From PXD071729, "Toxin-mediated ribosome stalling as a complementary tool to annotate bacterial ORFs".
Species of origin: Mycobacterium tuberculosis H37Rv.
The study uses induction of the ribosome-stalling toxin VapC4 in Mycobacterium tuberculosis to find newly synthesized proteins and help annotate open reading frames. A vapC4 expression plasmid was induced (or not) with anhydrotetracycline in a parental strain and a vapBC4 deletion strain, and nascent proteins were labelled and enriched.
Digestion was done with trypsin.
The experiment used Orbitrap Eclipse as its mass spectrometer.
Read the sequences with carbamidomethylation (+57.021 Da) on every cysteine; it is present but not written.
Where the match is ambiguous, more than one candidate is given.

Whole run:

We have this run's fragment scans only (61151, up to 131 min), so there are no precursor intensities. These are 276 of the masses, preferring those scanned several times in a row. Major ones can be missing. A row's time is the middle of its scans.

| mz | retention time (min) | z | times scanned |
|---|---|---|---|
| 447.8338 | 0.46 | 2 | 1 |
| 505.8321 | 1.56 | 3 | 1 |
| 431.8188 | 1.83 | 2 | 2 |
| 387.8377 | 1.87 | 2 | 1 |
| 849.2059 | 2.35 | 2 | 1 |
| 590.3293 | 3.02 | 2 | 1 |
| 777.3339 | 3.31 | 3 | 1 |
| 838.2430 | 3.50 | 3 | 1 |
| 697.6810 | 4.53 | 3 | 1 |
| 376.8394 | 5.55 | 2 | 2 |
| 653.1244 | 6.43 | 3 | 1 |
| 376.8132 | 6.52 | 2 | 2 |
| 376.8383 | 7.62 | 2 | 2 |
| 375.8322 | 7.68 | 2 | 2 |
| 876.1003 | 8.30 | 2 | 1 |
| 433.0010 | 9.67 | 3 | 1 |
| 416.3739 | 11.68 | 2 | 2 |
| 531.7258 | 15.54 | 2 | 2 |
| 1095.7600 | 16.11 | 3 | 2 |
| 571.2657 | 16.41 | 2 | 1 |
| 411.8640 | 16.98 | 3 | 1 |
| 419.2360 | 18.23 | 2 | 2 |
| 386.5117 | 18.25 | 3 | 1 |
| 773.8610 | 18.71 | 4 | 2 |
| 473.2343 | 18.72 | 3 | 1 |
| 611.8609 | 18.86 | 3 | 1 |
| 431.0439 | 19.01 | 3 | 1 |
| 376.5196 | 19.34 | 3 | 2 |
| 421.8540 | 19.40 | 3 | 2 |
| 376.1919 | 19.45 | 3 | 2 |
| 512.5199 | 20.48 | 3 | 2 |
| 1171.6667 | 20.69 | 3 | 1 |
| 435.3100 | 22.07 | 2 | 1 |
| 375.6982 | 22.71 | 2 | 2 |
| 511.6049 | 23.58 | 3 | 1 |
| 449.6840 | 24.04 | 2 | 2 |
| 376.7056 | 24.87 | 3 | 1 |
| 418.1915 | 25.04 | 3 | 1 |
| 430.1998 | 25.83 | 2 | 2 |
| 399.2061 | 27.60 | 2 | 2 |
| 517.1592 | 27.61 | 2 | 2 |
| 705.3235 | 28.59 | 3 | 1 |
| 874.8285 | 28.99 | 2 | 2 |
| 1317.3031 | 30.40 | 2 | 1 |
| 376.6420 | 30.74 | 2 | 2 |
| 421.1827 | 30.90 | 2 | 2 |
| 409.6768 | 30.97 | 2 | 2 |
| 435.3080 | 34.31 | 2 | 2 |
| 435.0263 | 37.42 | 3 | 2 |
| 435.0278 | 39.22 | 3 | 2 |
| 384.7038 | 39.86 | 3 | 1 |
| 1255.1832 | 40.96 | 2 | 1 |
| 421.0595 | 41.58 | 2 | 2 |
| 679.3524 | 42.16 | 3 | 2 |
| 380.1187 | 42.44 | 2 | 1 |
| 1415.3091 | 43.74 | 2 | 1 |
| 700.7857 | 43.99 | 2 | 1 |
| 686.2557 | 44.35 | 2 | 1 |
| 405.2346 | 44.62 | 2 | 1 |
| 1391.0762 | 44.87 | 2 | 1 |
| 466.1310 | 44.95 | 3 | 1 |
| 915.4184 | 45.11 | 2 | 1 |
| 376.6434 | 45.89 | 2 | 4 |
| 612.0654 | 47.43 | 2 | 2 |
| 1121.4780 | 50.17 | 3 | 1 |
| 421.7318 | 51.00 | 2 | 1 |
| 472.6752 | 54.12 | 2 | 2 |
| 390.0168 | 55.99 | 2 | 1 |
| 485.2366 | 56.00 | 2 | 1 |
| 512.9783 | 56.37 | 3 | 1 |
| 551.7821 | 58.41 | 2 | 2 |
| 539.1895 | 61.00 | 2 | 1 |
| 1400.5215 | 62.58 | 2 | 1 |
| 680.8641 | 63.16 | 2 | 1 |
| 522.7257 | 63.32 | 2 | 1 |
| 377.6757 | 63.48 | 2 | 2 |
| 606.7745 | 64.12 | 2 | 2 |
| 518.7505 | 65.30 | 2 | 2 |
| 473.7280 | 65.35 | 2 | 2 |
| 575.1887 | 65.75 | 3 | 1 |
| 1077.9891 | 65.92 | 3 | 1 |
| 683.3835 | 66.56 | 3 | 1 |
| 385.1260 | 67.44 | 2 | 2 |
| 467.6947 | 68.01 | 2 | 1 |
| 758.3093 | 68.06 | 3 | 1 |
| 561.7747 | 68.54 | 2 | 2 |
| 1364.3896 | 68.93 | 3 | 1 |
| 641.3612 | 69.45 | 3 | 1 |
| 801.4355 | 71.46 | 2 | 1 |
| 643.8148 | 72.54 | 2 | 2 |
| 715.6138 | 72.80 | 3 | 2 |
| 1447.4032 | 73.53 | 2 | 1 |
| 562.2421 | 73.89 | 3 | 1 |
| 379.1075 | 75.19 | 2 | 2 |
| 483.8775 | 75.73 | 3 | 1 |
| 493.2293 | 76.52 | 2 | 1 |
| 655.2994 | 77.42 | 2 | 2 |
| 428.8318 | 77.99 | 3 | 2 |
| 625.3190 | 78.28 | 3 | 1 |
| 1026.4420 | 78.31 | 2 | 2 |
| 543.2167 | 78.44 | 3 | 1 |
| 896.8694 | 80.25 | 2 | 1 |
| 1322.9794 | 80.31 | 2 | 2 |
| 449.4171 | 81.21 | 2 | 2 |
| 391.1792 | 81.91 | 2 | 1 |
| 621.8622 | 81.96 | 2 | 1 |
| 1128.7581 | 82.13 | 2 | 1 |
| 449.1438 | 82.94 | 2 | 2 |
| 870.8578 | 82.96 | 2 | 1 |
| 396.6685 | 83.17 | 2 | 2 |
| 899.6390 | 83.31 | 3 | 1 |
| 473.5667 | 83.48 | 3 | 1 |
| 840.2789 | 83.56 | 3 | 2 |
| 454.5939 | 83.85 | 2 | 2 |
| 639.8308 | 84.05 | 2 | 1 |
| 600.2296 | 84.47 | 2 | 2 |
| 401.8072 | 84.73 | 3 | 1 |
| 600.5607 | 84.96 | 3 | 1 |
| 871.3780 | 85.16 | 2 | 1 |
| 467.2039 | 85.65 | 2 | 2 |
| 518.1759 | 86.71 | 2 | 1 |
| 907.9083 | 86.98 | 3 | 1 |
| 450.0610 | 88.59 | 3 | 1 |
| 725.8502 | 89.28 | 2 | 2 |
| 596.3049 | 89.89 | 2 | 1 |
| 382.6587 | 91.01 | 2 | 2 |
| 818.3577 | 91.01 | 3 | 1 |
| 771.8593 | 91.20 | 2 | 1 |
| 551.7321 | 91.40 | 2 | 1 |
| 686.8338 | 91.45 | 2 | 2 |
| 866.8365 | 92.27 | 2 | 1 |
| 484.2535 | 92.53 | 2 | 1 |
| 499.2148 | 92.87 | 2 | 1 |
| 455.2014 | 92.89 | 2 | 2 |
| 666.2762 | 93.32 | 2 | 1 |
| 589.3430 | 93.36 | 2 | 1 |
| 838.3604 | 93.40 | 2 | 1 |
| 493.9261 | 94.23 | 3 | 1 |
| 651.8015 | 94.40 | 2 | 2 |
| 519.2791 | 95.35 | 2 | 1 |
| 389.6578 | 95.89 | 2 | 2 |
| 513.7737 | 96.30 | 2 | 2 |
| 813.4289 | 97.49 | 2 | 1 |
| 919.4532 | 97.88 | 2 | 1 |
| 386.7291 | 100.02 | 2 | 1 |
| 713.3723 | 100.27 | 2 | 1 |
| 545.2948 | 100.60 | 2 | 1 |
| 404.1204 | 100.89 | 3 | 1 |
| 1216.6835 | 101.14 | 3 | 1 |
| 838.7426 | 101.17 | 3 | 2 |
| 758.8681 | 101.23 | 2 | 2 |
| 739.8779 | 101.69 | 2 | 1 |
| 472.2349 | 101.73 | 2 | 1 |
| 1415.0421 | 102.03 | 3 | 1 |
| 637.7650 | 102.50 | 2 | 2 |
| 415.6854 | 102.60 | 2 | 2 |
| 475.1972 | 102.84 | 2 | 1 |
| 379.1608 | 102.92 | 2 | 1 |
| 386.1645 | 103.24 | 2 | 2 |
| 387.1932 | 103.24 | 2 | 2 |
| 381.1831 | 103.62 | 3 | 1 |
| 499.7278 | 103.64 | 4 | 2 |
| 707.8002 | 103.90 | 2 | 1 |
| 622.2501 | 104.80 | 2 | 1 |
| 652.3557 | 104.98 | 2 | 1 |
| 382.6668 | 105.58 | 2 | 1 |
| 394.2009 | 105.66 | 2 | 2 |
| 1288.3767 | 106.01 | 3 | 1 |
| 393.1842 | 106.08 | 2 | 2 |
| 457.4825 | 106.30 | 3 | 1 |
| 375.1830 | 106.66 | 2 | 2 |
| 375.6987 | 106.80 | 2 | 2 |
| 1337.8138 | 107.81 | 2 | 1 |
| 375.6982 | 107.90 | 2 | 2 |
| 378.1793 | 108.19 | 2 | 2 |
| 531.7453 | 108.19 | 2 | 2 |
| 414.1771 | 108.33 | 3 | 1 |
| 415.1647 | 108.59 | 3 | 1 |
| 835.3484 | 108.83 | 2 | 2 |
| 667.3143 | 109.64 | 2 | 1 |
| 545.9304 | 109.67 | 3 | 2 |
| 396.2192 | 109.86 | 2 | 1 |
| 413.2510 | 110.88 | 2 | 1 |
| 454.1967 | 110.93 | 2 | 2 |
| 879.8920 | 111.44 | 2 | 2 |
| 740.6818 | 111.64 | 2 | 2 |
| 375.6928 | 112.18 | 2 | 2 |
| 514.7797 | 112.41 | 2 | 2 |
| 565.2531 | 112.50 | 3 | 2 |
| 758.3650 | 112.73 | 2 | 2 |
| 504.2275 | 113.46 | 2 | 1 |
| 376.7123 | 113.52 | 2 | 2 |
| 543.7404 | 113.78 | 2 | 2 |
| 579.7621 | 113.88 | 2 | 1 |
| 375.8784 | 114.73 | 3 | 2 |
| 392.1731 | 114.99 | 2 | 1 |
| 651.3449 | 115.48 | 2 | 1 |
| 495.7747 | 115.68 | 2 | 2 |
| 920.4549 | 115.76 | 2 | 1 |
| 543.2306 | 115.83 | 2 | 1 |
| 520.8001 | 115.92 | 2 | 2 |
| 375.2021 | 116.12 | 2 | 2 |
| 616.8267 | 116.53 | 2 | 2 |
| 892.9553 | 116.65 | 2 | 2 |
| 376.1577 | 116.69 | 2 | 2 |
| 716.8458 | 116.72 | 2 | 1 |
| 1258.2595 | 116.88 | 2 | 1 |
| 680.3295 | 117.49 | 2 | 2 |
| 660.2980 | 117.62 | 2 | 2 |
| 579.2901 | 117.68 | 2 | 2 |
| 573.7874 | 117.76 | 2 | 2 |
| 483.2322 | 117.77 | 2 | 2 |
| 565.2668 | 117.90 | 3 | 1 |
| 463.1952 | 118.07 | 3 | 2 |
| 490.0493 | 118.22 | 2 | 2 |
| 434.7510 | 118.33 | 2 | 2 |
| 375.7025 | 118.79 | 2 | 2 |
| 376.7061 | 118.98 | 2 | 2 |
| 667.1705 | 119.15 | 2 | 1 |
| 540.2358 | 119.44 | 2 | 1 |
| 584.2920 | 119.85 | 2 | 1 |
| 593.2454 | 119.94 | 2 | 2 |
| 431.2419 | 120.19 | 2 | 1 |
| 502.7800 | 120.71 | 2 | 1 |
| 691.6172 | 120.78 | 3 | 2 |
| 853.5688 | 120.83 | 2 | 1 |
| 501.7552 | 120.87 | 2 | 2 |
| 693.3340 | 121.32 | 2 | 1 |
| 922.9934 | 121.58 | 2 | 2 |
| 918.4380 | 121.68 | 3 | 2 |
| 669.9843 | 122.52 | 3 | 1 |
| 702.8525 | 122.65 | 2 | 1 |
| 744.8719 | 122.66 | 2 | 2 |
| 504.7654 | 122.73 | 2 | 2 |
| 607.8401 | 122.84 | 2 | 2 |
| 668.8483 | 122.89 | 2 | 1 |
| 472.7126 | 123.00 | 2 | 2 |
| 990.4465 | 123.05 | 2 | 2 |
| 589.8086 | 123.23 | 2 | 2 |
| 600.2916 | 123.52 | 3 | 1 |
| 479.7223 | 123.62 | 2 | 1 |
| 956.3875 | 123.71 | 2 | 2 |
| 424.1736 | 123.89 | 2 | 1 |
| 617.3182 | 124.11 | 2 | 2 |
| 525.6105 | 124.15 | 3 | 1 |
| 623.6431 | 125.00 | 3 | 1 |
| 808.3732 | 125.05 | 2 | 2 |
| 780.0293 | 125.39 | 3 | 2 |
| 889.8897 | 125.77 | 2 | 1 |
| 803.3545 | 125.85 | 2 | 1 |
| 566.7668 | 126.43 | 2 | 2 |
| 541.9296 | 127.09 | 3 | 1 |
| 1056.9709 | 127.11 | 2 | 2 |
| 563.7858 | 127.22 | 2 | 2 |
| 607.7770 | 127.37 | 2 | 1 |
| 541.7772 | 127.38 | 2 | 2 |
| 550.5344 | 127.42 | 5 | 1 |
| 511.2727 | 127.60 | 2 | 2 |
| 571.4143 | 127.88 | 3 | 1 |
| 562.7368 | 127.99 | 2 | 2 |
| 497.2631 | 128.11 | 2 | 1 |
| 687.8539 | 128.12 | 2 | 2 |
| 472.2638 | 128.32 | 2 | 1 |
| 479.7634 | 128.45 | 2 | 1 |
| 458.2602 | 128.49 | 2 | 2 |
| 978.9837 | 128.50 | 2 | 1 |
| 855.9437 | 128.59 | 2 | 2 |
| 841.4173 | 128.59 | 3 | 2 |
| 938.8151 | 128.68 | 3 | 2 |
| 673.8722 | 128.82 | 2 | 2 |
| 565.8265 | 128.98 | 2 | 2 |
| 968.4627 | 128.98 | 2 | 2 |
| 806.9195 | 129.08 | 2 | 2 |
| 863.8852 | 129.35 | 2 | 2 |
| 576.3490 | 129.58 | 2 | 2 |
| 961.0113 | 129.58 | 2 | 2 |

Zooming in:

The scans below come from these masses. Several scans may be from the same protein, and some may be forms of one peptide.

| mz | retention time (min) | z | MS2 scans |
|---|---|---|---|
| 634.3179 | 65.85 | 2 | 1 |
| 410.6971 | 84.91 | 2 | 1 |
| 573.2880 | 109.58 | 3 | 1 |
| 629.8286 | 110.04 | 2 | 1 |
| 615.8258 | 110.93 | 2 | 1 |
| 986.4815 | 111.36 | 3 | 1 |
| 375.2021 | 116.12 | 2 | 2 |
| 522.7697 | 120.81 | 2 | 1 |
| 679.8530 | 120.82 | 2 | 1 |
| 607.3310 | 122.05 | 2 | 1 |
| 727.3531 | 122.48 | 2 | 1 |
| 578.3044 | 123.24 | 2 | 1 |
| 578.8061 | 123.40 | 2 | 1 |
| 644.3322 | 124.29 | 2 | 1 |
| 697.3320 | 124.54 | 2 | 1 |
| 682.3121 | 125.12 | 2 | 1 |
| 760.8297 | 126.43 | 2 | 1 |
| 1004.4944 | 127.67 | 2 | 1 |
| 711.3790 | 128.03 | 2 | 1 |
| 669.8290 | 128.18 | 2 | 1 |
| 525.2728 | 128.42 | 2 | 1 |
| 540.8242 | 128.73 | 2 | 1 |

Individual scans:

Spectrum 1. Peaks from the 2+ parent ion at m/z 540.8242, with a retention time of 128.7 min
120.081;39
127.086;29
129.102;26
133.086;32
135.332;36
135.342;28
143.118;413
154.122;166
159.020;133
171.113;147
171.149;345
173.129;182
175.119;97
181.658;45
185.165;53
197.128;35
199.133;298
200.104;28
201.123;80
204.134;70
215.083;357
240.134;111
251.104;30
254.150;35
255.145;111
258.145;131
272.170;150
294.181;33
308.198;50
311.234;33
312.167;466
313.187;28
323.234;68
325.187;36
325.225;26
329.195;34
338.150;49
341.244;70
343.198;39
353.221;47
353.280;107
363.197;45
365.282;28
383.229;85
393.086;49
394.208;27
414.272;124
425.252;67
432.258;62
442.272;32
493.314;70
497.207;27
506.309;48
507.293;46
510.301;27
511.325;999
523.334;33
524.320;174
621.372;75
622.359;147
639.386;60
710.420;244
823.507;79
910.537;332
Possible identities:
  AVSLAQPPLGK, probability 0.99
Protein: Long-chain-fatty-acid--CoA ligase FadD13 (fadD2, P95227)
Fragment matches: 129.102 [y1-H2O], 143.118 [a2], 171.113 [b2], 173.129 [SL-CO internal], 200.104 [AQ internal], 201.123 [SL internal], 204.134 [y2], 240.134 [b3-H2O], 258.145 [b3], 308.198 [PPL internal], 313.187 [LAQ internal], 353.221 [b4-H2O], 394.208 [AQPP internal], 414.272 [y4], 511.325 [y5], 622.359 [y6-NH3], 639.386 [y6], 710.420 [y7], 823.507 [y8], 910.537 [y9]

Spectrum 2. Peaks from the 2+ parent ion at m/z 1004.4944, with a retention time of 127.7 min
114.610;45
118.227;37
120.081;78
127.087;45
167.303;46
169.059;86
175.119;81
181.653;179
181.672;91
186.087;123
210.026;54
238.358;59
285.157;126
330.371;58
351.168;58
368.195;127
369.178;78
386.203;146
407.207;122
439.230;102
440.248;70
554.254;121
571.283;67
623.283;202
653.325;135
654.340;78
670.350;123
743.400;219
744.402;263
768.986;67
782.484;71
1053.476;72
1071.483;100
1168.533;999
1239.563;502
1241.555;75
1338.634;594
Possible identities:
  ANVTANVVAPGYIDTDMTR, probability 0.99
Protein: 3-oxoacyl-[acyl-carrier-protein] reductase MabA (mabA, P9WGT3)
Fragment matches: 169.059 [b2-NH3], 175.119 [y1], 186.087 [b2], 285.157 [b3], 368.195 [b4-H2O], 369.178 [b4-NH3], 386.203 [b4], 407.207 [y3], 439.230 [b5-H2O], 554.254 [b6-NH3], 571.283 [b6], 623.283 [y5], 653.325 [b7-NH3], 670.350 [b7], 1053.476 [y9-H2O], 1071.483 [y9], 1168.533 [y10], 1239.563 [y11], 1338.634 [y12]

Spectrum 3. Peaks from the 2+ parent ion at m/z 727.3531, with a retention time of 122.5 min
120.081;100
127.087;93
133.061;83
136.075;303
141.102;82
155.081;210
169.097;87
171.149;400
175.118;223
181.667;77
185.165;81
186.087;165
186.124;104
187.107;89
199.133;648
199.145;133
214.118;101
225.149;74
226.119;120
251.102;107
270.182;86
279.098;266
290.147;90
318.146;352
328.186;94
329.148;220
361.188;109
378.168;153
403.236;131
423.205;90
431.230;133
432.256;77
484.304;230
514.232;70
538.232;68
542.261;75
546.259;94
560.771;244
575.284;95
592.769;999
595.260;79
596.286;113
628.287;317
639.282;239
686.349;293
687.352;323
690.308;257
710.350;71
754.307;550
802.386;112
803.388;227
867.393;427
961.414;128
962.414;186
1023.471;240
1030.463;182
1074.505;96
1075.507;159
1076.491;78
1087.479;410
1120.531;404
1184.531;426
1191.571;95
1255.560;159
Possible identities:
  VVAPGYIDTDM(ox)TR, probability 0.99
Protein: 3-oxoacyl-[acyl-carrier-protein] reductase MabA (mabA, P9WGT3)
Fragment matches: 127.087 [PG-CO internal], 136.075 [imm(Y)], 141.102 [AP-CO internal], 155.081 [PG internal], 169.097 [AP internal], 171.149 [a2], 175.118 [y1], 199.145 [b2], 226.119 [APG internal], 270.182 [b3], 318.146 [PGY internal], 423.205 [y3], 431.230 [PGYI internal], 538.232 [y4], 546.259 [PGYID internal], 560.771 [y10-CH4SO++], 575.284 [y5-CH4SO], 592.769 [y10++], 596.286 [y11-CH4SO++], 628.287 [y11++], 639.282 [y5], 690.308 [y6-CH4SO], 754.307 [y6], 867.393 [y7], 1030.463 [y8], 1087.479 [y9], 1120.531 [y10-CH4SO], 1184.531 [y10], 1191.571 [y11-CH4SO], 1255.560 [y11]

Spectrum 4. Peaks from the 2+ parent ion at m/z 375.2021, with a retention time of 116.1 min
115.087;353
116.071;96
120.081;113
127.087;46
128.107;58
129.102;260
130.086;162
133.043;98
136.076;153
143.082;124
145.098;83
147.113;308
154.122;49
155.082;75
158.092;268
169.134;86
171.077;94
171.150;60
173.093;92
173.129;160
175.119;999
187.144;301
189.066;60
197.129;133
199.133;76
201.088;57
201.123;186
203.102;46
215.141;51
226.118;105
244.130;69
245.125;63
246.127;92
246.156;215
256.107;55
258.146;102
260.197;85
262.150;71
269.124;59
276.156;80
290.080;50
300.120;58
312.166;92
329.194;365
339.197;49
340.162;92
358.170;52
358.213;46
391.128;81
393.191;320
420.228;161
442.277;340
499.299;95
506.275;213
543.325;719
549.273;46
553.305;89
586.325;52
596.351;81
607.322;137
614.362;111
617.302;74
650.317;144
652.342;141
Possible identities:
  AATLM(ox)AR, probability 0.99
Protein: ESX-1 secretion system protein EccA1 (eccA1, P9WPH9)
Fragment matches: 115.087 [a2], 143.082 [b2], 158.092 [y1-NH3], 175.119 [y1], 226.118 [b3-H2O], 244.130 [b3], 245.125 [y4-NH3++], 246.156 [y2], 329.194 [y3-CH4SO], 393.191 [y3], 442.277 [y4-CH4SO], 506.275 [y4], 543.325 [y5-CH4SO], 607.322 [y5], 614.362 [y6-CH4SO]

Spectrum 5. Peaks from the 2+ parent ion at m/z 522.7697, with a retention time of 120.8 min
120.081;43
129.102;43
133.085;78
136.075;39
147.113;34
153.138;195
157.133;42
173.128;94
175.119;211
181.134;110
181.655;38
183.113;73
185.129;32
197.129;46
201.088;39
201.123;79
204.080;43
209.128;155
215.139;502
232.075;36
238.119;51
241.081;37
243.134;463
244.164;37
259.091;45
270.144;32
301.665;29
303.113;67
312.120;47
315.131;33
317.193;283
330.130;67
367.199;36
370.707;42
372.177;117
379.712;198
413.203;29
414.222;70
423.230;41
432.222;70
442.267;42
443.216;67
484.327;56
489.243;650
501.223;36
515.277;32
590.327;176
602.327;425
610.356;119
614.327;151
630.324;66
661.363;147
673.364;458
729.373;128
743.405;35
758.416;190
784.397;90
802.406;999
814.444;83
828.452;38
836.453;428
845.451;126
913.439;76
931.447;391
Possible identities:
  IEEALGDAAR, probability 0.99
Protein: Enolase (eno, P9WNL1)
Fragment matches: 157.133 [AL-CO internal], 175.119 [y1], 185.129 [AL internal], 201.088 [EA internal], 215.139 [a2], 241.081 [EE-H2O internal], 243.134 [b2], 259.091 [EE internal], 301.665 [y6++], 312.120 [EEA-H2O internal], 315.131 [GDAA internal], 317.193 [y3], 330.130 [EEA internal], 372.177 [b3], 432.222 [y4], 443.216 [b4], 489.243 [y5], 602.327 [y6], 673.364 [y7], 784.397 [y8-H2O], 802.406 [y8], 913.439 [y9-H2O], 931.447 [y9]
Probably mixed in: CAAISVPGDR, 2+, precursor 523.26. Ions: 232.075 [b2], 303.113 [b3], 630.324 [y6], 743.405 [y7], 814.444 [y8]

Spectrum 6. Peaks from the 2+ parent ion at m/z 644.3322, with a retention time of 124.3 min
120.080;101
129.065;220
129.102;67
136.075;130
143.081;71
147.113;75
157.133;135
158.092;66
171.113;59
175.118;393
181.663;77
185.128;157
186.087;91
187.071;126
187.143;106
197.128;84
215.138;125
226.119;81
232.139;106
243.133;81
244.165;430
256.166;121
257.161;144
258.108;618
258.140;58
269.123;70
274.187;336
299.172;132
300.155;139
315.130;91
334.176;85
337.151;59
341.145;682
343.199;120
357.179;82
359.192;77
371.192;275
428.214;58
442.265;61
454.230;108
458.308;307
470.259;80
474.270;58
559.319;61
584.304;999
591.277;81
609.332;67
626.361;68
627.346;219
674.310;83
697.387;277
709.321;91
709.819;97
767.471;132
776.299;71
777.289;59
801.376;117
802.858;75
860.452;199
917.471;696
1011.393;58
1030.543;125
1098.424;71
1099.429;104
Possible identities:
  AGEIGYLPQDPK, probability 0.99
Protein: Probable macrolide-transport ATP-binding protein ABC transporter (Rv1473, O53164)
Fragment matches: 129.065 [b2], 129.102 [y1-H2O], 136.075 [imm(Y)], 147.113 [y1], 171.113 [IG internal], 187.071 [GE internal], 215.138 [EI-CO internal], 226.119 [PQ internal], 243.133 [EI internal], 244.165 [y2], 258.108 [b3], 300.155 [GEI internal], 334.176 [IGY internal], 341.145 [PQD internal], 343.199 [a4], 357.179 [GEIG internal], 359.192 [y3], 371.192 [b4], 428.214 [b5], 454.230 [LPQD internal], 584.304 [y5], 591.277 [b6], 697.387 [y6], 860.452 [y7], 917.471 [y8]

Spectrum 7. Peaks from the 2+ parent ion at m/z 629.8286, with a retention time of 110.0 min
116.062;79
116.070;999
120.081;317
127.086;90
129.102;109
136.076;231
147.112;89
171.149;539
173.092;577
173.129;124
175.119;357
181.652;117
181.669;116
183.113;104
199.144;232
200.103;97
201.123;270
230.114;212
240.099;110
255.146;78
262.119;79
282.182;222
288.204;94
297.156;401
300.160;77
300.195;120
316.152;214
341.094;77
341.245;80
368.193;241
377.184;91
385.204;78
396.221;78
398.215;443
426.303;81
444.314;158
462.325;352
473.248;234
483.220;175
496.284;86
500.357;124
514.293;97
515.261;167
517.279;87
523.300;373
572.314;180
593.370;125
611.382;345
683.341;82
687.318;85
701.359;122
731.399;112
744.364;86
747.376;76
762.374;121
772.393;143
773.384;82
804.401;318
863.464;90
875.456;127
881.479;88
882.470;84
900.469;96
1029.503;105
Possible identities:
  VVTVDPAQAFGGP picked at isotope +1, probability 0.99
Protein: Uncharacterized ABC transporter permease Rv0072 (Rv0072, P9WG17)
Fragment matches: 116.070 [y1], 120.081 [imm(F)], 171.149 [a2], 173.092 [y2], 199.144 [b2], 230.114 [y3], 262.119 [FGG internal], 282.182 [b3-H2O], 297.156 [PAQ internal], 300.195 [b3], 316.152 [TVD internal], 368.193 [PAQA internal], 377.184 [y4], 496.284 [b5-H2O], 514.293 [b5], 515.261 [PAQAF internal], 744.364 [y8], 863.464 [b9-H2O], 881.479 [b9]

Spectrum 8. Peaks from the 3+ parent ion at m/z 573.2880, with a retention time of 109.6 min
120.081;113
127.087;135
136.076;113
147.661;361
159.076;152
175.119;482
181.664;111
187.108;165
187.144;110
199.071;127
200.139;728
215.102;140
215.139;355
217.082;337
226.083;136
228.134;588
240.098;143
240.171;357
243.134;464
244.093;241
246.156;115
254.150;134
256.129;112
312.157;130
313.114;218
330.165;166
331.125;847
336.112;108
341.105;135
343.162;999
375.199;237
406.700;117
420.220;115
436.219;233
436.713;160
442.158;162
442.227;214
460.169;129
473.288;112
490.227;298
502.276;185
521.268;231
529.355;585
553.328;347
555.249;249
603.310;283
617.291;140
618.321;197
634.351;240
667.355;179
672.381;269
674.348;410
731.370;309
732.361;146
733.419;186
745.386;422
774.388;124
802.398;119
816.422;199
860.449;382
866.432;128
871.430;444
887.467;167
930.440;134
Possible identities: no peptide assigned
A peptide near this m/z would explain some peaks: QAVTAAGSGCAAAIDAER, 3+, precursor 573.61. Ions: 175.119 [y1], 375.199 [y3], 490.227 [y4], 603.310 [y5], 674.348 [y6], 745.386 [y7], 816.422 [y8]

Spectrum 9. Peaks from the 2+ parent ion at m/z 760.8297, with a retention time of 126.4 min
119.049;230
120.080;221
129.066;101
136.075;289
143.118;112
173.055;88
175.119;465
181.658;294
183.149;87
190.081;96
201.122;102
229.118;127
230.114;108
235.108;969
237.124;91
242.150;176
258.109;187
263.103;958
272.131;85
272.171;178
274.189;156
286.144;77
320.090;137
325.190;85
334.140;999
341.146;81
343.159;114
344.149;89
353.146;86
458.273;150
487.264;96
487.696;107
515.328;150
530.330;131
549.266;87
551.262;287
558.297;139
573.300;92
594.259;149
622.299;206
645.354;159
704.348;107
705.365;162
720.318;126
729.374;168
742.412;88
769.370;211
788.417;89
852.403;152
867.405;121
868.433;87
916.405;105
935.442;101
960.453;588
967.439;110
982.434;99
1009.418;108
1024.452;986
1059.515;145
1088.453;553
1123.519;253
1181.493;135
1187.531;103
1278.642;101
Possible identities:
  DFAVGDM(ox)FATQM(ox)R, probability 0.99
Protein: Possible glyoxalase II (Hydroxyacylglutathione hydrolase) (GLX II) (Rv0634c, I6Y4A5)
Fragment matches: 120.080 [imm(F)], 173.055 [GD internal], 175.119 [y1], 230.114 [TQ internal], 235.108 [a2], 263.103 [b2], 320.090 [GDM(ox) internal], 334.140 [b3], 487.264 [y4-CH4SO], 551.262 [y4], 558.297 [y5-CH4SO], 594.259 [y10++], 622.299 [y5], 705.365 [y6-CH4SO], 769.370 [y6], 852.403 [y7-CH4SO], 916.405 [y7], 967.439 [y8-CH4SO], 1024.452 [y9-CH4SO], 1088.453 [y9], 1123.519 [y10-CH4SO], 1181.493 [b11-H2O], 1187.531 [y10]

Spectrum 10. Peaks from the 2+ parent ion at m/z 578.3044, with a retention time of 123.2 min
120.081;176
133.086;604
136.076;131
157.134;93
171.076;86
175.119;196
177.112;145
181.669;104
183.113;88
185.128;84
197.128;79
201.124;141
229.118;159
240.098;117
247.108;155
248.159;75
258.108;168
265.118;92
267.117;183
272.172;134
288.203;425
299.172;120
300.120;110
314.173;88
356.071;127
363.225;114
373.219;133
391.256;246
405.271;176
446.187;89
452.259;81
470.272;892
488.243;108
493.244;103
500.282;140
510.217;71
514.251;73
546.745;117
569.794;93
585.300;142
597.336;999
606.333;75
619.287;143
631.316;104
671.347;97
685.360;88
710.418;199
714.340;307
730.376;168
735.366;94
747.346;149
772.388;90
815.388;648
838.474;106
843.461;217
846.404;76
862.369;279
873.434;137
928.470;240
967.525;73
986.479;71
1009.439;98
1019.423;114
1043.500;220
Possible identities:
  STEQLPPDLR, probability 0.99
Protein: UDP-N-acetylmuramate--L-alanine ligase (murC, P9WJL7)
Fragment matches: 171.076 [b2-H2O], 175.119 [y1], 288.203 [y2], 299.172 [y5++], 300.120 [b3-H2O], 446.187 [b4], 500.282 [y4], 569.794 [parent-NH3++], 597.336 [y5], 710.418 [y6], 735.366 [b7-H2O], 838.474 [y7], 967.525 [y8]
Probably mixed in: LDITEDPTPR, 2+, precursor 578.80. Ions: 229.118 [b2], 272.172 [y2], 373.219 [y3], 470.272 [y4], 585.300 [y5], 714.340 [y6], 815.388 [y7], 928.470 [y8], 1043.500 [y9]

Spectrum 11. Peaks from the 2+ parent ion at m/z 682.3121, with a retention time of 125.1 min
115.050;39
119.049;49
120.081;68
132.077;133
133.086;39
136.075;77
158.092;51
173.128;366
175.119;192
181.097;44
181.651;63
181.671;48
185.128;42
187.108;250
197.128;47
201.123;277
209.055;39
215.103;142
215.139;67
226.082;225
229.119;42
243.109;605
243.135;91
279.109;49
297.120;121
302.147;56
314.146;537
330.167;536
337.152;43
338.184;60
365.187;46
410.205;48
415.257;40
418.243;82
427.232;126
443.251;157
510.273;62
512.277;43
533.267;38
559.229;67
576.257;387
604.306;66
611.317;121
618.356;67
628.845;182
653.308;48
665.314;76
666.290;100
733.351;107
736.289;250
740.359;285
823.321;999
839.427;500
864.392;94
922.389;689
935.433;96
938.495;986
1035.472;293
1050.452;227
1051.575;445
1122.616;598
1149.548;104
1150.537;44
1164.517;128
Possible identities:
  DVVDAMEADSGVR, probability 0.90
Protein: Glycerol kinase (glpK, P9WPK1)
Fragment matches: 158.092 [y1-NH3], 175.119 [y1], 187.108 [a2], 215.103 [b2], 418.243 [y4], 533.267 [y5], 604.306 [y6], 733.351 [y7], 864.392 [y8], 935.433 [y9], 1050.452 [y10]
Probably mixed in: NQAIVVETTAYR, 2+, precursor 682.86. Ions: 243.109 [b2], 314.146 [b3], 338.184 [y2], 427.232 [b4], 611.317 [y5], 740.359 [y6], 839.427 [y7], 938.495 [y8], 1051.575 [y9], 1122.616 [y10]

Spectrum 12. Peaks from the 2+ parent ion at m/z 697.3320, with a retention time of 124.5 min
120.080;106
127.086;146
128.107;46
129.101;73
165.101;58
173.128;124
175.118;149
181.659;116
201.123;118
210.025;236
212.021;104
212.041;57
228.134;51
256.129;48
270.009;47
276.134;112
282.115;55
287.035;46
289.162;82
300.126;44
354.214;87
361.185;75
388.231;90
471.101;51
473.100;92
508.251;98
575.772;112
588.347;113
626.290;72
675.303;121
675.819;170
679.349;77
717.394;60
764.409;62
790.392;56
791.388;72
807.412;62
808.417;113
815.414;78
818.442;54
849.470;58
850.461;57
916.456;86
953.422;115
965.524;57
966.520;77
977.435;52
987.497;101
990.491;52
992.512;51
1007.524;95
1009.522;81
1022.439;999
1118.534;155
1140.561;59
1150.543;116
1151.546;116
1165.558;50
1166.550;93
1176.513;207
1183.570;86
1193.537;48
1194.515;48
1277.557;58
Possible identities:
  FQMATGQLNNNR, probability 0.90
Protein: Large ribosomal subunit protein uL29 (rpmC, P9WHA7)
Fragment matches: 120.080 [imm(F)], 175.118 [y1], 276.134 [b2], 289.162 [y2], 815.414 [y7], 916.456 [y8], 987.497 [y9], 1118.534 [y10]

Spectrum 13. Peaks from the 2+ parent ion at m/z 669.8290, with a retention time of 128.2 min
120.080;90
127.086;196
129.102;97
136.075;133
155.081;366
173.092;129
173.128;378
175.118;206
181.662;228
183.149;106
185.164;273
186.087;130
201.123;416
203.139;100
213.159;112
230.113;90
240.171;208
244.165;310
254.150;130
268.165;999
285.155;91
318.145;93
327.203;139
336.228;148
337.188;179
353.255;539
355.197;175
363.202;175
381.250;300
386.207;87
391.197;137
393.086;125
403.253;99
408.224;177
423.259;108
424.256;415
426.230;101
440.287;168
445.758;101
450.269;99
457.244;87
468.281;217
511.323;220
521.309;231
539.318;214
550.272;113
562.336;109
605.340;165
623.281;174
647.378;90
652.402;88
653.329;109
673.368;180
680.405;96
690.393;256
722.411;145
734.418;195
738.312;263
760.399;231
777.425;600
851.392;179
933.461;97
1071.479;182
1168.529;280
Against scan 2, this peptide measures about 669.33 Da lighter. The peaks in common include scan 2's y1, y5, y9 and y10.
Possible identities:
  VAPGYIDTDMTR, probability 0.90
Protein: 3-oxoacyl-[acyl-carrier-protein] reductase MabA (mabA, P9WGT3)
Fragment matches: 136.075 [imm(Y)], 175.118 [y1], 240.171 [a3], 268.165 [b3], 318.145 [PGY internal], 623.281 [y5], 738.312 [y6], 851.392 [y7], 1071.479 [y9], 1168.529 [y10]

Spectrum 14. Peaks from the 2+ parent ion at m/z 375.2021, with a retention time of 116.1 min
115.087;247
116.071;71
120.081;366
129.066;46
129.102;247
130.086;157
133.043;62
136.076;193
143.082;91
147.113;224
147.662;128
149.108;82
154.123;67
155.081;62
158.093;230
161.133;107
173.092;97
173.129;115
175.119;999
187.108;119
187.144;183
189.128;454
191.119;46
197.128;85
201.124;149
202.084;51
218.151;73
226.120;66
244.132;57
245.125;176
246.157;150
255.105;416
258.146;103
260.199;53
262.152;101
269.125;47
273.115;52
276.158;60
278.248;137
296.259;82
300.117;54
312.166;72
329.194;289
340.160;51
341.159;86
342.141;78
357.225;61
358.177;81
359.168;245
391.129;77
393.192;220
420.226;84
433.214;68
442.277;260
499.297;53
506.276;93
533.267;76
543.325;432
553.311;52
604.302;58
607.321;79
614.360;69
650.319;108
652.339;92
Same precursor as scan 4 and at about the same time. Shared peaks include scan 4's b2, b3, y1, y2, y3, y4 and y5.
Possible identities:
  AATLM(ox)AR, probability 0.99
Protein: ESX-1 secretion system protein EccA1 (eccA1, P9WPH9)
Fragment matches: 115.087 [a2], 143.082 [b2], 158.093 [y1-NH3], 175.119 [y1], 226.120 [b3-H2O], 244.132 [b3], 246.157 [y2], 329.194 [y3-CH4SO], 393.192 [y3], 433.214 [ATLM(ox) internal], 442.277 [y4-CH4SO], 506.276 [y4], 543.325 [y5-CH4SO], 607.321 [y5], 614.360 [y6-CH4SO]

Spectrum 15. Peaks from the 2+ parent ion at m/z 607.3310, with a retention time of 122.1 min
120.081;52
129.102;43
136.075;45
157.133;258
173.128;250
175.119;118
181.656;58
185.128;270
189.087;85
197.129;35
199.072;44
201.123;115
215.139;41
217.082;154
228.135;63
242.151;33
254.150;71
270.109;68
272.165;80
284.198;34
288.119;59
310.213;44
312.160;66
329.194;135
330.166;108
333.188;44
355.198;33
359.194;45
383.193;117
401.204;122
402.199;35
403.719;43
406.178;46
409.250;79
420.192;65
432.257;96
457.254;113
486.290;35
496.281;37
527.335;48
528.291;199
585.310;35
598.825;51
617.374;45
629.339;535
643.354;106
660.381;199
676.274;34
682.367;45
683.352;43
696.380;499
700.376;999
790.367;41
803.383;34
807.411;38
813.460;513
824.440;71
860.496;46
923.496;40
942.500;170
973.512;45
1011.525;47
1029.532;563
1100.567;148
Possible identities:
  LASELATAQGPR, probability 0.99
Protein: UDP-N-acetylmuramate--L-alanine ligase (murC, P9WJL7)
Fragment matches: 157.133 [a2], 175.119 [y1], 185.128 [b2], 189.087 [SE-CO internal], 199.072 [SE-H2O internal], 217.082 [SE internal], 254.150 [b3-H2O], 270.109 [ASE-H2O internal], 288.119 [ASE internal], 329.194 [y3], 330.166 [SEL internal], 383.193 [b4-H2O], 401.204 [b4], 457.254 [y4], 496.281 [b5-H2O], 528.291 [y5], 598.825 [parent-NH3++], 629.339 [y6], 682.367 [y7-H2O], 683.352 [y7-NH3], 700.376 [y7], 813.460 [y8], 942.500 [b10], 1011.525 [y10-H2O], 1029.532 [y10], 1100.567 [y11]

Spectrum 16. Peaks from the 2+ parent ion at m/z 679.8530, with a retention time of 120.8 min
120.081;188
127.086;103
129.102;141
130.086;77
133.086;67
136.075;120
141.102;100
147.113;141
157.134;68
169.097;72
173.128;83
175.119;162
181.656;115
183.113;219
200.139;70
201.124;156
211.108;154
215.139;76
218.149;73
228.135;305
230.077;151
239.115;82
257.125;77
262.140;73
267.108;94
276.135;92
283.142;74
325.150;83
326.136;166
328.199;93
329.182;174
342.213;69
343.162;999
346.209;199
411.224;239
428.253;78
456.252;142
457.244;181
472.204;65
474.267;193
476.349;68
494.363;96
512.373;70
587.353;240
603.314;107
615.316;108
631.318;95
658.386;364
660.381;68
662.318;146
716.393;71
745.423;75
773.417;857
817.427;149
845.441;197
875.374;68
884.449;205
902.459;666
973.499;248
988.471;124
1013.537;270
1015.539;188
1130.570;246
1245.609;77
Possible identities:
  (ac)-MLVAEAVELADR, probability 0.90
Protein: a variant or close relative of (2E,6E)-farnesyl diphosphate synthase (idsA2, O53507)
Fragment matches: 175.119 [y1], 456.252 [y4-H2O], 457.244 [b4], 474.267 [y4], 603.314 [y5], 773.417 [y7], 884.449 [y8-H2O], 902.459 [y8], 973.499 [y9]
Probably mixed in: LNDLEDALQQAK, 2+, precursor 679.35. Ions: 147.113 [y1], 218.149 [y2], 228.135 [b2], 343.162 [b3], 346.209 [y3], 587.353 [y5], 658.386 [y6], 1015.539 [y9], 1130.570 [y10]

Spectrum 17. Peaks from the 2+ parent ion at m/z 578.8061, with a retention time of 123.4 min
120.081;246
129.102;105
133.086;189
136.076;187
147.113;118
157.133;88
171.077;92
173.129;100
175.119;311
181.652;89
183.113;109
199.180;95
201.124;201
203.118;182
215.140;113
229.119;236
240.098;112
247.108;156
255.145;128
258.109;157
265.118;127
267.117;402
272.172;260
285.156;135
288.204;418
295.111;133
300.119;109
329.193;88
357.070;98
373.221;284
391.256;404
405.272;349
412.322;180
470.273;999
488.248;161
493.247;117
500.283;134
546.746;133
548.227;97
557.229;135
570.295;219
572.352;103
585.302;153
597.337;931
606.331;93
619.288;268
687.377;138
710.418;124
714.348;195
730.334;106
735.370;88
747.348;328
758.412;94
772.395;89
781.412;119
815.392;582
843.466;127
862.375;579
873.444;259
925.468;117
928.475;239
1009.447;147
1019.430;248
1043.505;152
Possible identities:
  STEQLPPDLR picked at isotope +1, probability 0.99
Protein: UDP-N-acetylmuramate--L-alanine ligase (murC, P9WJL7)
Fragment matches: 171.077 [b2-H2O], 175.119 [y1], 288.204 [y2], 300.119 [b3-H2O], 500.283 [y4], 597.337 [y5], 710.418 [y6], 735.370 [b7-H2O]

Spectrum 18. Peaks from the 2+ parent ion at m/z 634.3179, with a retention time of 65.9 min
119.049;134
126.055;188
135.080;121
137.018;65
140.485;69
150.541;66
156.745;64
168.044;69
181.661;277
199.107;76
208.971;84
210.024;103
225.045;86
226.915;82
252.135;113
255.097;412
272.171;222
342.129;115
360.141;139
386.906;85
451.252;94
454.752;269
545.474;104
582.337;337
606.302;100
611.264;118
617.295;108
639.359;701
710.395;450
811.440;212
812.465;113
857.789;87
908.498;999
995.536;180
Possible identities:
  (ac)-TESPTAGPGGVPR, probability 0.99
Protein: Leucine--tRNA ligase (leuS, P9WFV1)
Fragment matches: 199.107 [PT internal], 255.097 [b2-H2O], 272.171 [y2], 342.129 [b3-H2O], 360.141 [b3], 454.752 [y10++], 582.337 [y6], 611.264 [b6-H2O], 639.359 [y7], 710.395 [y8], 811.440 [y9], 908.498 [y10], 995.536 [y11]

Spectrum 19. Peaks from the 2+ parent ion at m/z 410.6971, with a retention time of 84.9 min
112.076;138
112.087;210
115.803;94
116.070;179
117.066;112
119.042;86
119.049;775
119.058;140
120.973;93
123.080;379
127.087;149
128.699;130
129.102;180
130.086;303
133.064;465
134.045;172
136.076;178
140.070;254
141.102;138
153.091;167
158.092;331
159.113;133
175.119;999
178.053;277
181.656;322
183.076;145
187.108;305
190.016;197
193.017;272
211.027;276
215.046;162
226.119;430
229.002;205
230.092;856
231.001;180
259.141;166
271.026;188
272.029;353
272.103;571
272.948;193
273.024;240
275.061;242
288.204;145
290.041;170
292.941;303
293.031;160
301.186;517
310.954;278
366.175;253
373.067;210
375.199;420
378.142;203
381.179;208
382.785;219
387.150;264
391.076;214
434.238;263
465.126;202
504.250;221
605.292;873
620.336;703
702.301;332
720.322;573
Possible identities:
  VDTEAER picked at isotope +1, probability 0.99
Protein: Thioredoxin (trxB1, L7N664)
Fragment matches: 112.087 [imm(R-NH3)], 158.092 [y1-NH3], 175.119 [y1], 187.108 [a2], 375.199 [y3], 504.250 [y4], 605.292 [y5], 702.301 [y6-H2O], 720.322 [y6]

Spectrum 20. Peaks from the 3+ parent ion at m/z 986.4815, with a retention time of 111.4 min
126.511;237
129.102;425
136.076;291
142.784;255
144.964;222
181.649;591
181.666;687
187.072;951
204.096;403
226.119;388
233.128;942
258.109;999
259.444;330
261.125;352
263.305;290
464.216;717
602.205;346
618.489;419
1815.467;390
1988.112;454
Possible identities: no confident match

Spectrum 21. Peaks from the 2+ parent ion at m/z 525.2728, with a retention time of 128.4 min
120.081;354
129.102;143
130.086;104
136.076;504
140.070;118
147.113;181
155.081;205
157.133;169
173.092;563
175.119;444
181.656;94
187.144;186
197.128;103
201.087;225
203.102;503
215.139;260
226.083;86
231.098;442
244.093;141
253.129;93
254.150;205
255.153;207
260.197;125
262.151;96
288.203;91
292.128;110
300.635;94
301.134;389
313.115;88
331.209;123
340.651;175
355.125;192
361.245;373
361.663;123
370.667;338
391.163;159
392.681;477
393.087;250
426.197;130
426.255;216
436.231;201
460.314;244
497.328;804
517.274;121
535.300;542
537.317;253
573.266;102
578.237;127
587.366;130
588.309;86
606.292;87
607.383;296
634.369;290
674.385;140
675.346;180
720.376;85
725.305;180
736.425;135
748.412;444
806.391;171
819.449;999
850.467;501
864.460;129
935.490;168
Possible identities:
  TEANVVNFR, probability 0.99
Protein: Leucine--tRNA ligase (leuS, P9WFV1)
Fragment matches: 120.081 [imm(F)], 175.119 [y1], 203.102 [a2], 231.098 [b2], 436.231 [y3], 535.300 [y4], 634.369 [y5], 748.412 [y6], 819.449 [y7]

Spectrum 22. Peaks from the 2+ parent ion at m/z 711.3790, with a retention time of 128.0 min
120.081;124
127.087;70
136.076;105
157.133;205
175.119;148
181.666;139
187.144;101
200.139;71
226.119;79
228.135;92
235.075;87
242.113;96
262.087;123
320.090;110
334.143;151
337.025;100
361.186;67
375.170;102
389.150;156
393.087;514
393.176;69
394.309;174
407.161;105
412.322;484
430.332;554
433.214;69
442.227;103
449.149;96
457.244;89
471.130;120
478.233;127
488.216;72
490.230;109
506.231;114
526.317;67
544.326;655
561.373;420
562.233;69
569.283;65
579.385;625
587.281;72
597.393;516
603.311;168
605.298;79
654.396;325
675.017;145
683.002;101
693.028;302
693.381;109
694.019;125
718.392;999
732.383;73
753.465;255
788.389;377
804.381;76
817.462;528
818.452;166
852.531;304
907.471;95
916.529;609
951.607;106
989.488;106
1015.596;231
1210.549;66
Possible identities:
  ATSM(ox)VVVPVM(ox)LSR, probability 0.90
Protein: Long-chain-fatty-acid--CoA ligase FadD13 (fadD2, P95227)
Fragment matches: 175.119 [y1], 242.113 [b3-H2O], 334.143 [SM(ox)V internal], 389.150 [b4-H2O], 407.161 [b4], 433.214 [SM(ox)VV internal], 478.233 [a5], 488.216 [b5-H2O], 506.231 [b5], 587.281 [b6-H2O], 605.298 [b6], 654.396 [y6-CH4SO], 718.392 [y6], 753.465 [y7-CH4SO], 817.462 [y7], 852.531 [y8-CH4SO], 916.529 [y8], 951.607 [y9-CH4SO], 1015.596 [y9]

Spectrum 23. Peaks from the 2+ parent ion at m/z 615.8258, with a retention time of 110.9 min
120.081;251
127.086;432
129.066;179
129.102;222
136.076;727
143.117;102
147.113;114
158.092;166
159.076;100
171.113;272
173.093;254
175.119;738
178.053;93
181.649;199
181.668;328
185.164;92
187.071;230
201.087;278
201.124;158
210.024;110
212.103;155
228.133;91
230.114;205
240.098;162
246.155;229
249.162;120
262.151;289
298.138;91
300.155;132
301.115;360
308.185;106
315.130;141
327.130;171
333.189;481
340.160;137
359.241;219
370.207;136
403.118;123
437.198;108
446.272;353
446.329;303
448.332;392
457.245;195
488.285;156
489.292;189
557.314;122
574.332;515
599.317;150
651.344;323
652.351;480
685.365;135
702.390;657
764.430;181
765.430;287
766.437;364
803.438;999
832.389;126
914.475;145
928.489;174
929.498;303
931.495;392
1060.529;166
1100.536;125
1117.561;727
Possible identities:
  IGEQTQQLASR, probability 0.99
Protein: Polyphosphate kinase (ppk, P9WHV9)
Fragment matches: 143.117 [a2], 158.092 [y1-NH3], 159.076 [AS internal], 171.113 [b2], 175.119 [y1], 187.071 [GE internal], 212.103 [QT-H2O internal], 230.114 [QT internal], 262.151 [y2], 300.155 [b3], 315.130 [GEQ internal], 333.189 [y3], 370.207 [QQL internal], 446.272 [y4], 457.245 [y8-H2O++], 574.332 [y5], 685.365 [y6-NH3], 702.390 [y6], 803.438 [y7], 914.475 [y8-NH3], 931.495 [y8], 1060.529 [y9], 1100.536 [y10-NH3], 1117.561 [y10]

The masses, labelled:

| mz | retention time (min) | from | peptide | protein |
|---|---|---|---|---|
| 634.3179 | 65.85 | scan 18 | (ac)-TESPTAGPGGVPR | leuS |
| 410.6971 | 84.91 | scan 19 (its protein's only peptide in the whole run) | VDTEAER picked at isotope +1 | trxB1 (rests on one peptide) |
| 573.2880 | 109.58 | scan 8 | not assigned | - |
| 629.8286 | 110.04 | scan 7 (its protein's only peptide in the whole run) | VVTVDPAQAFGGP picked at isotope +1 | Rv0072 (rests on one peptide) |
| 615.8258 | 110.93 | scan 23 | IGEQTQQLASR | ppk |
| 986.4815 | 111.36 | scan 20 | not assigned | - |
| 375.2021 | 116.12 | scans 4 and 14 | AATLM(ox)AR | eccA1 |
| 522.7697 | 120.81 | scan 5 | IEEALGDAAR | eno |
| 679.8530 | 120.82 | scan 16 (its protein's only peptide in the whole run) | (ac)-MLVAEAVELADR | a variant or close relative of idsA2 (rests on one peptide) |
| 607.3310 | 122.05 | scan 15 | LASELATAQGPR | murC |
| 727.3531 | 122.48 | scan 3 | VVAPGYIDTDM(ox)TR | mabA |
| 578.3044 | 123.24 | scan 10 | STEQLPPDLR | murC |
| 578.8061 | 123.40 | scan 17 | STEQLPPDLR picked at isotope +1 | murC |
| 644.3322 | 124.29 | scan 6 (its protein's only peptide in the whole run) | AGEIGYLPQDPK | Probable macrolide-transport ATP-binding protein ABC transporter (O53164) (rests on one peptide) |
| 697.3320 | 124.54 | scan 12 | FQMATGQLNNNR | rpmC |
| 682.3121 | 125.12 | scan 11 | DVVDAMEADSGVR | glpK |
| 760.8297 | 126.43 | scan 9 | DFAVGDM(ox)FATQM(ox)R | Possible glyoxalase II (Hydroxyacylglutathione hydrolase) (GLX II) (I6Y4A5) |
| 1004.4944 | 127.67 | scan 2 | ANVTANVVAPGYIDTDMTR | mabA |
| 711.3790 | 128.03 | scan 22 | ATSM(ox)VVVPVM(ox)LSR | fadD2 |
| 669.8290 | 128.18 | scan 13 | VAPGYIDTDMTR | mabA |
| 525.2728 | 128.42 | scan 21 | TEANVVNFR | leuS |
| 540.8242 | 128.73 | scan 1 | AVSLAQPPLGK | fadD2 |

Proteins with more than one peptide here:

- Scans 1 and 22: 2 peptides of Long-chain-fatty-acid--CoA ligase FadD13 (fadD2, P95227). These scans cover residues 171-181 and 308-320 of its 560 residues.
- Scans 2, 3 and 13: 3 peptides of 3-oxoacyl-[acyl-carrier-protein] reductase MabA (mabA, P9WGT3). These scans cover residues 174-192 of its 247 residues.
- Scans 10, 15 and 17: 2 peptides of UDP-N-acetylmuramate--L-alanine ligase (murC, P9WJL7). These scans cover residues 2-11 and 276-287 of its 494 residues.
- Scans 18 and 21: 2 peptides of Leucine--tRNA ligase (leuS, P9WFV1). These scans cover residues 2-14 and 138-146 of its 969 residues.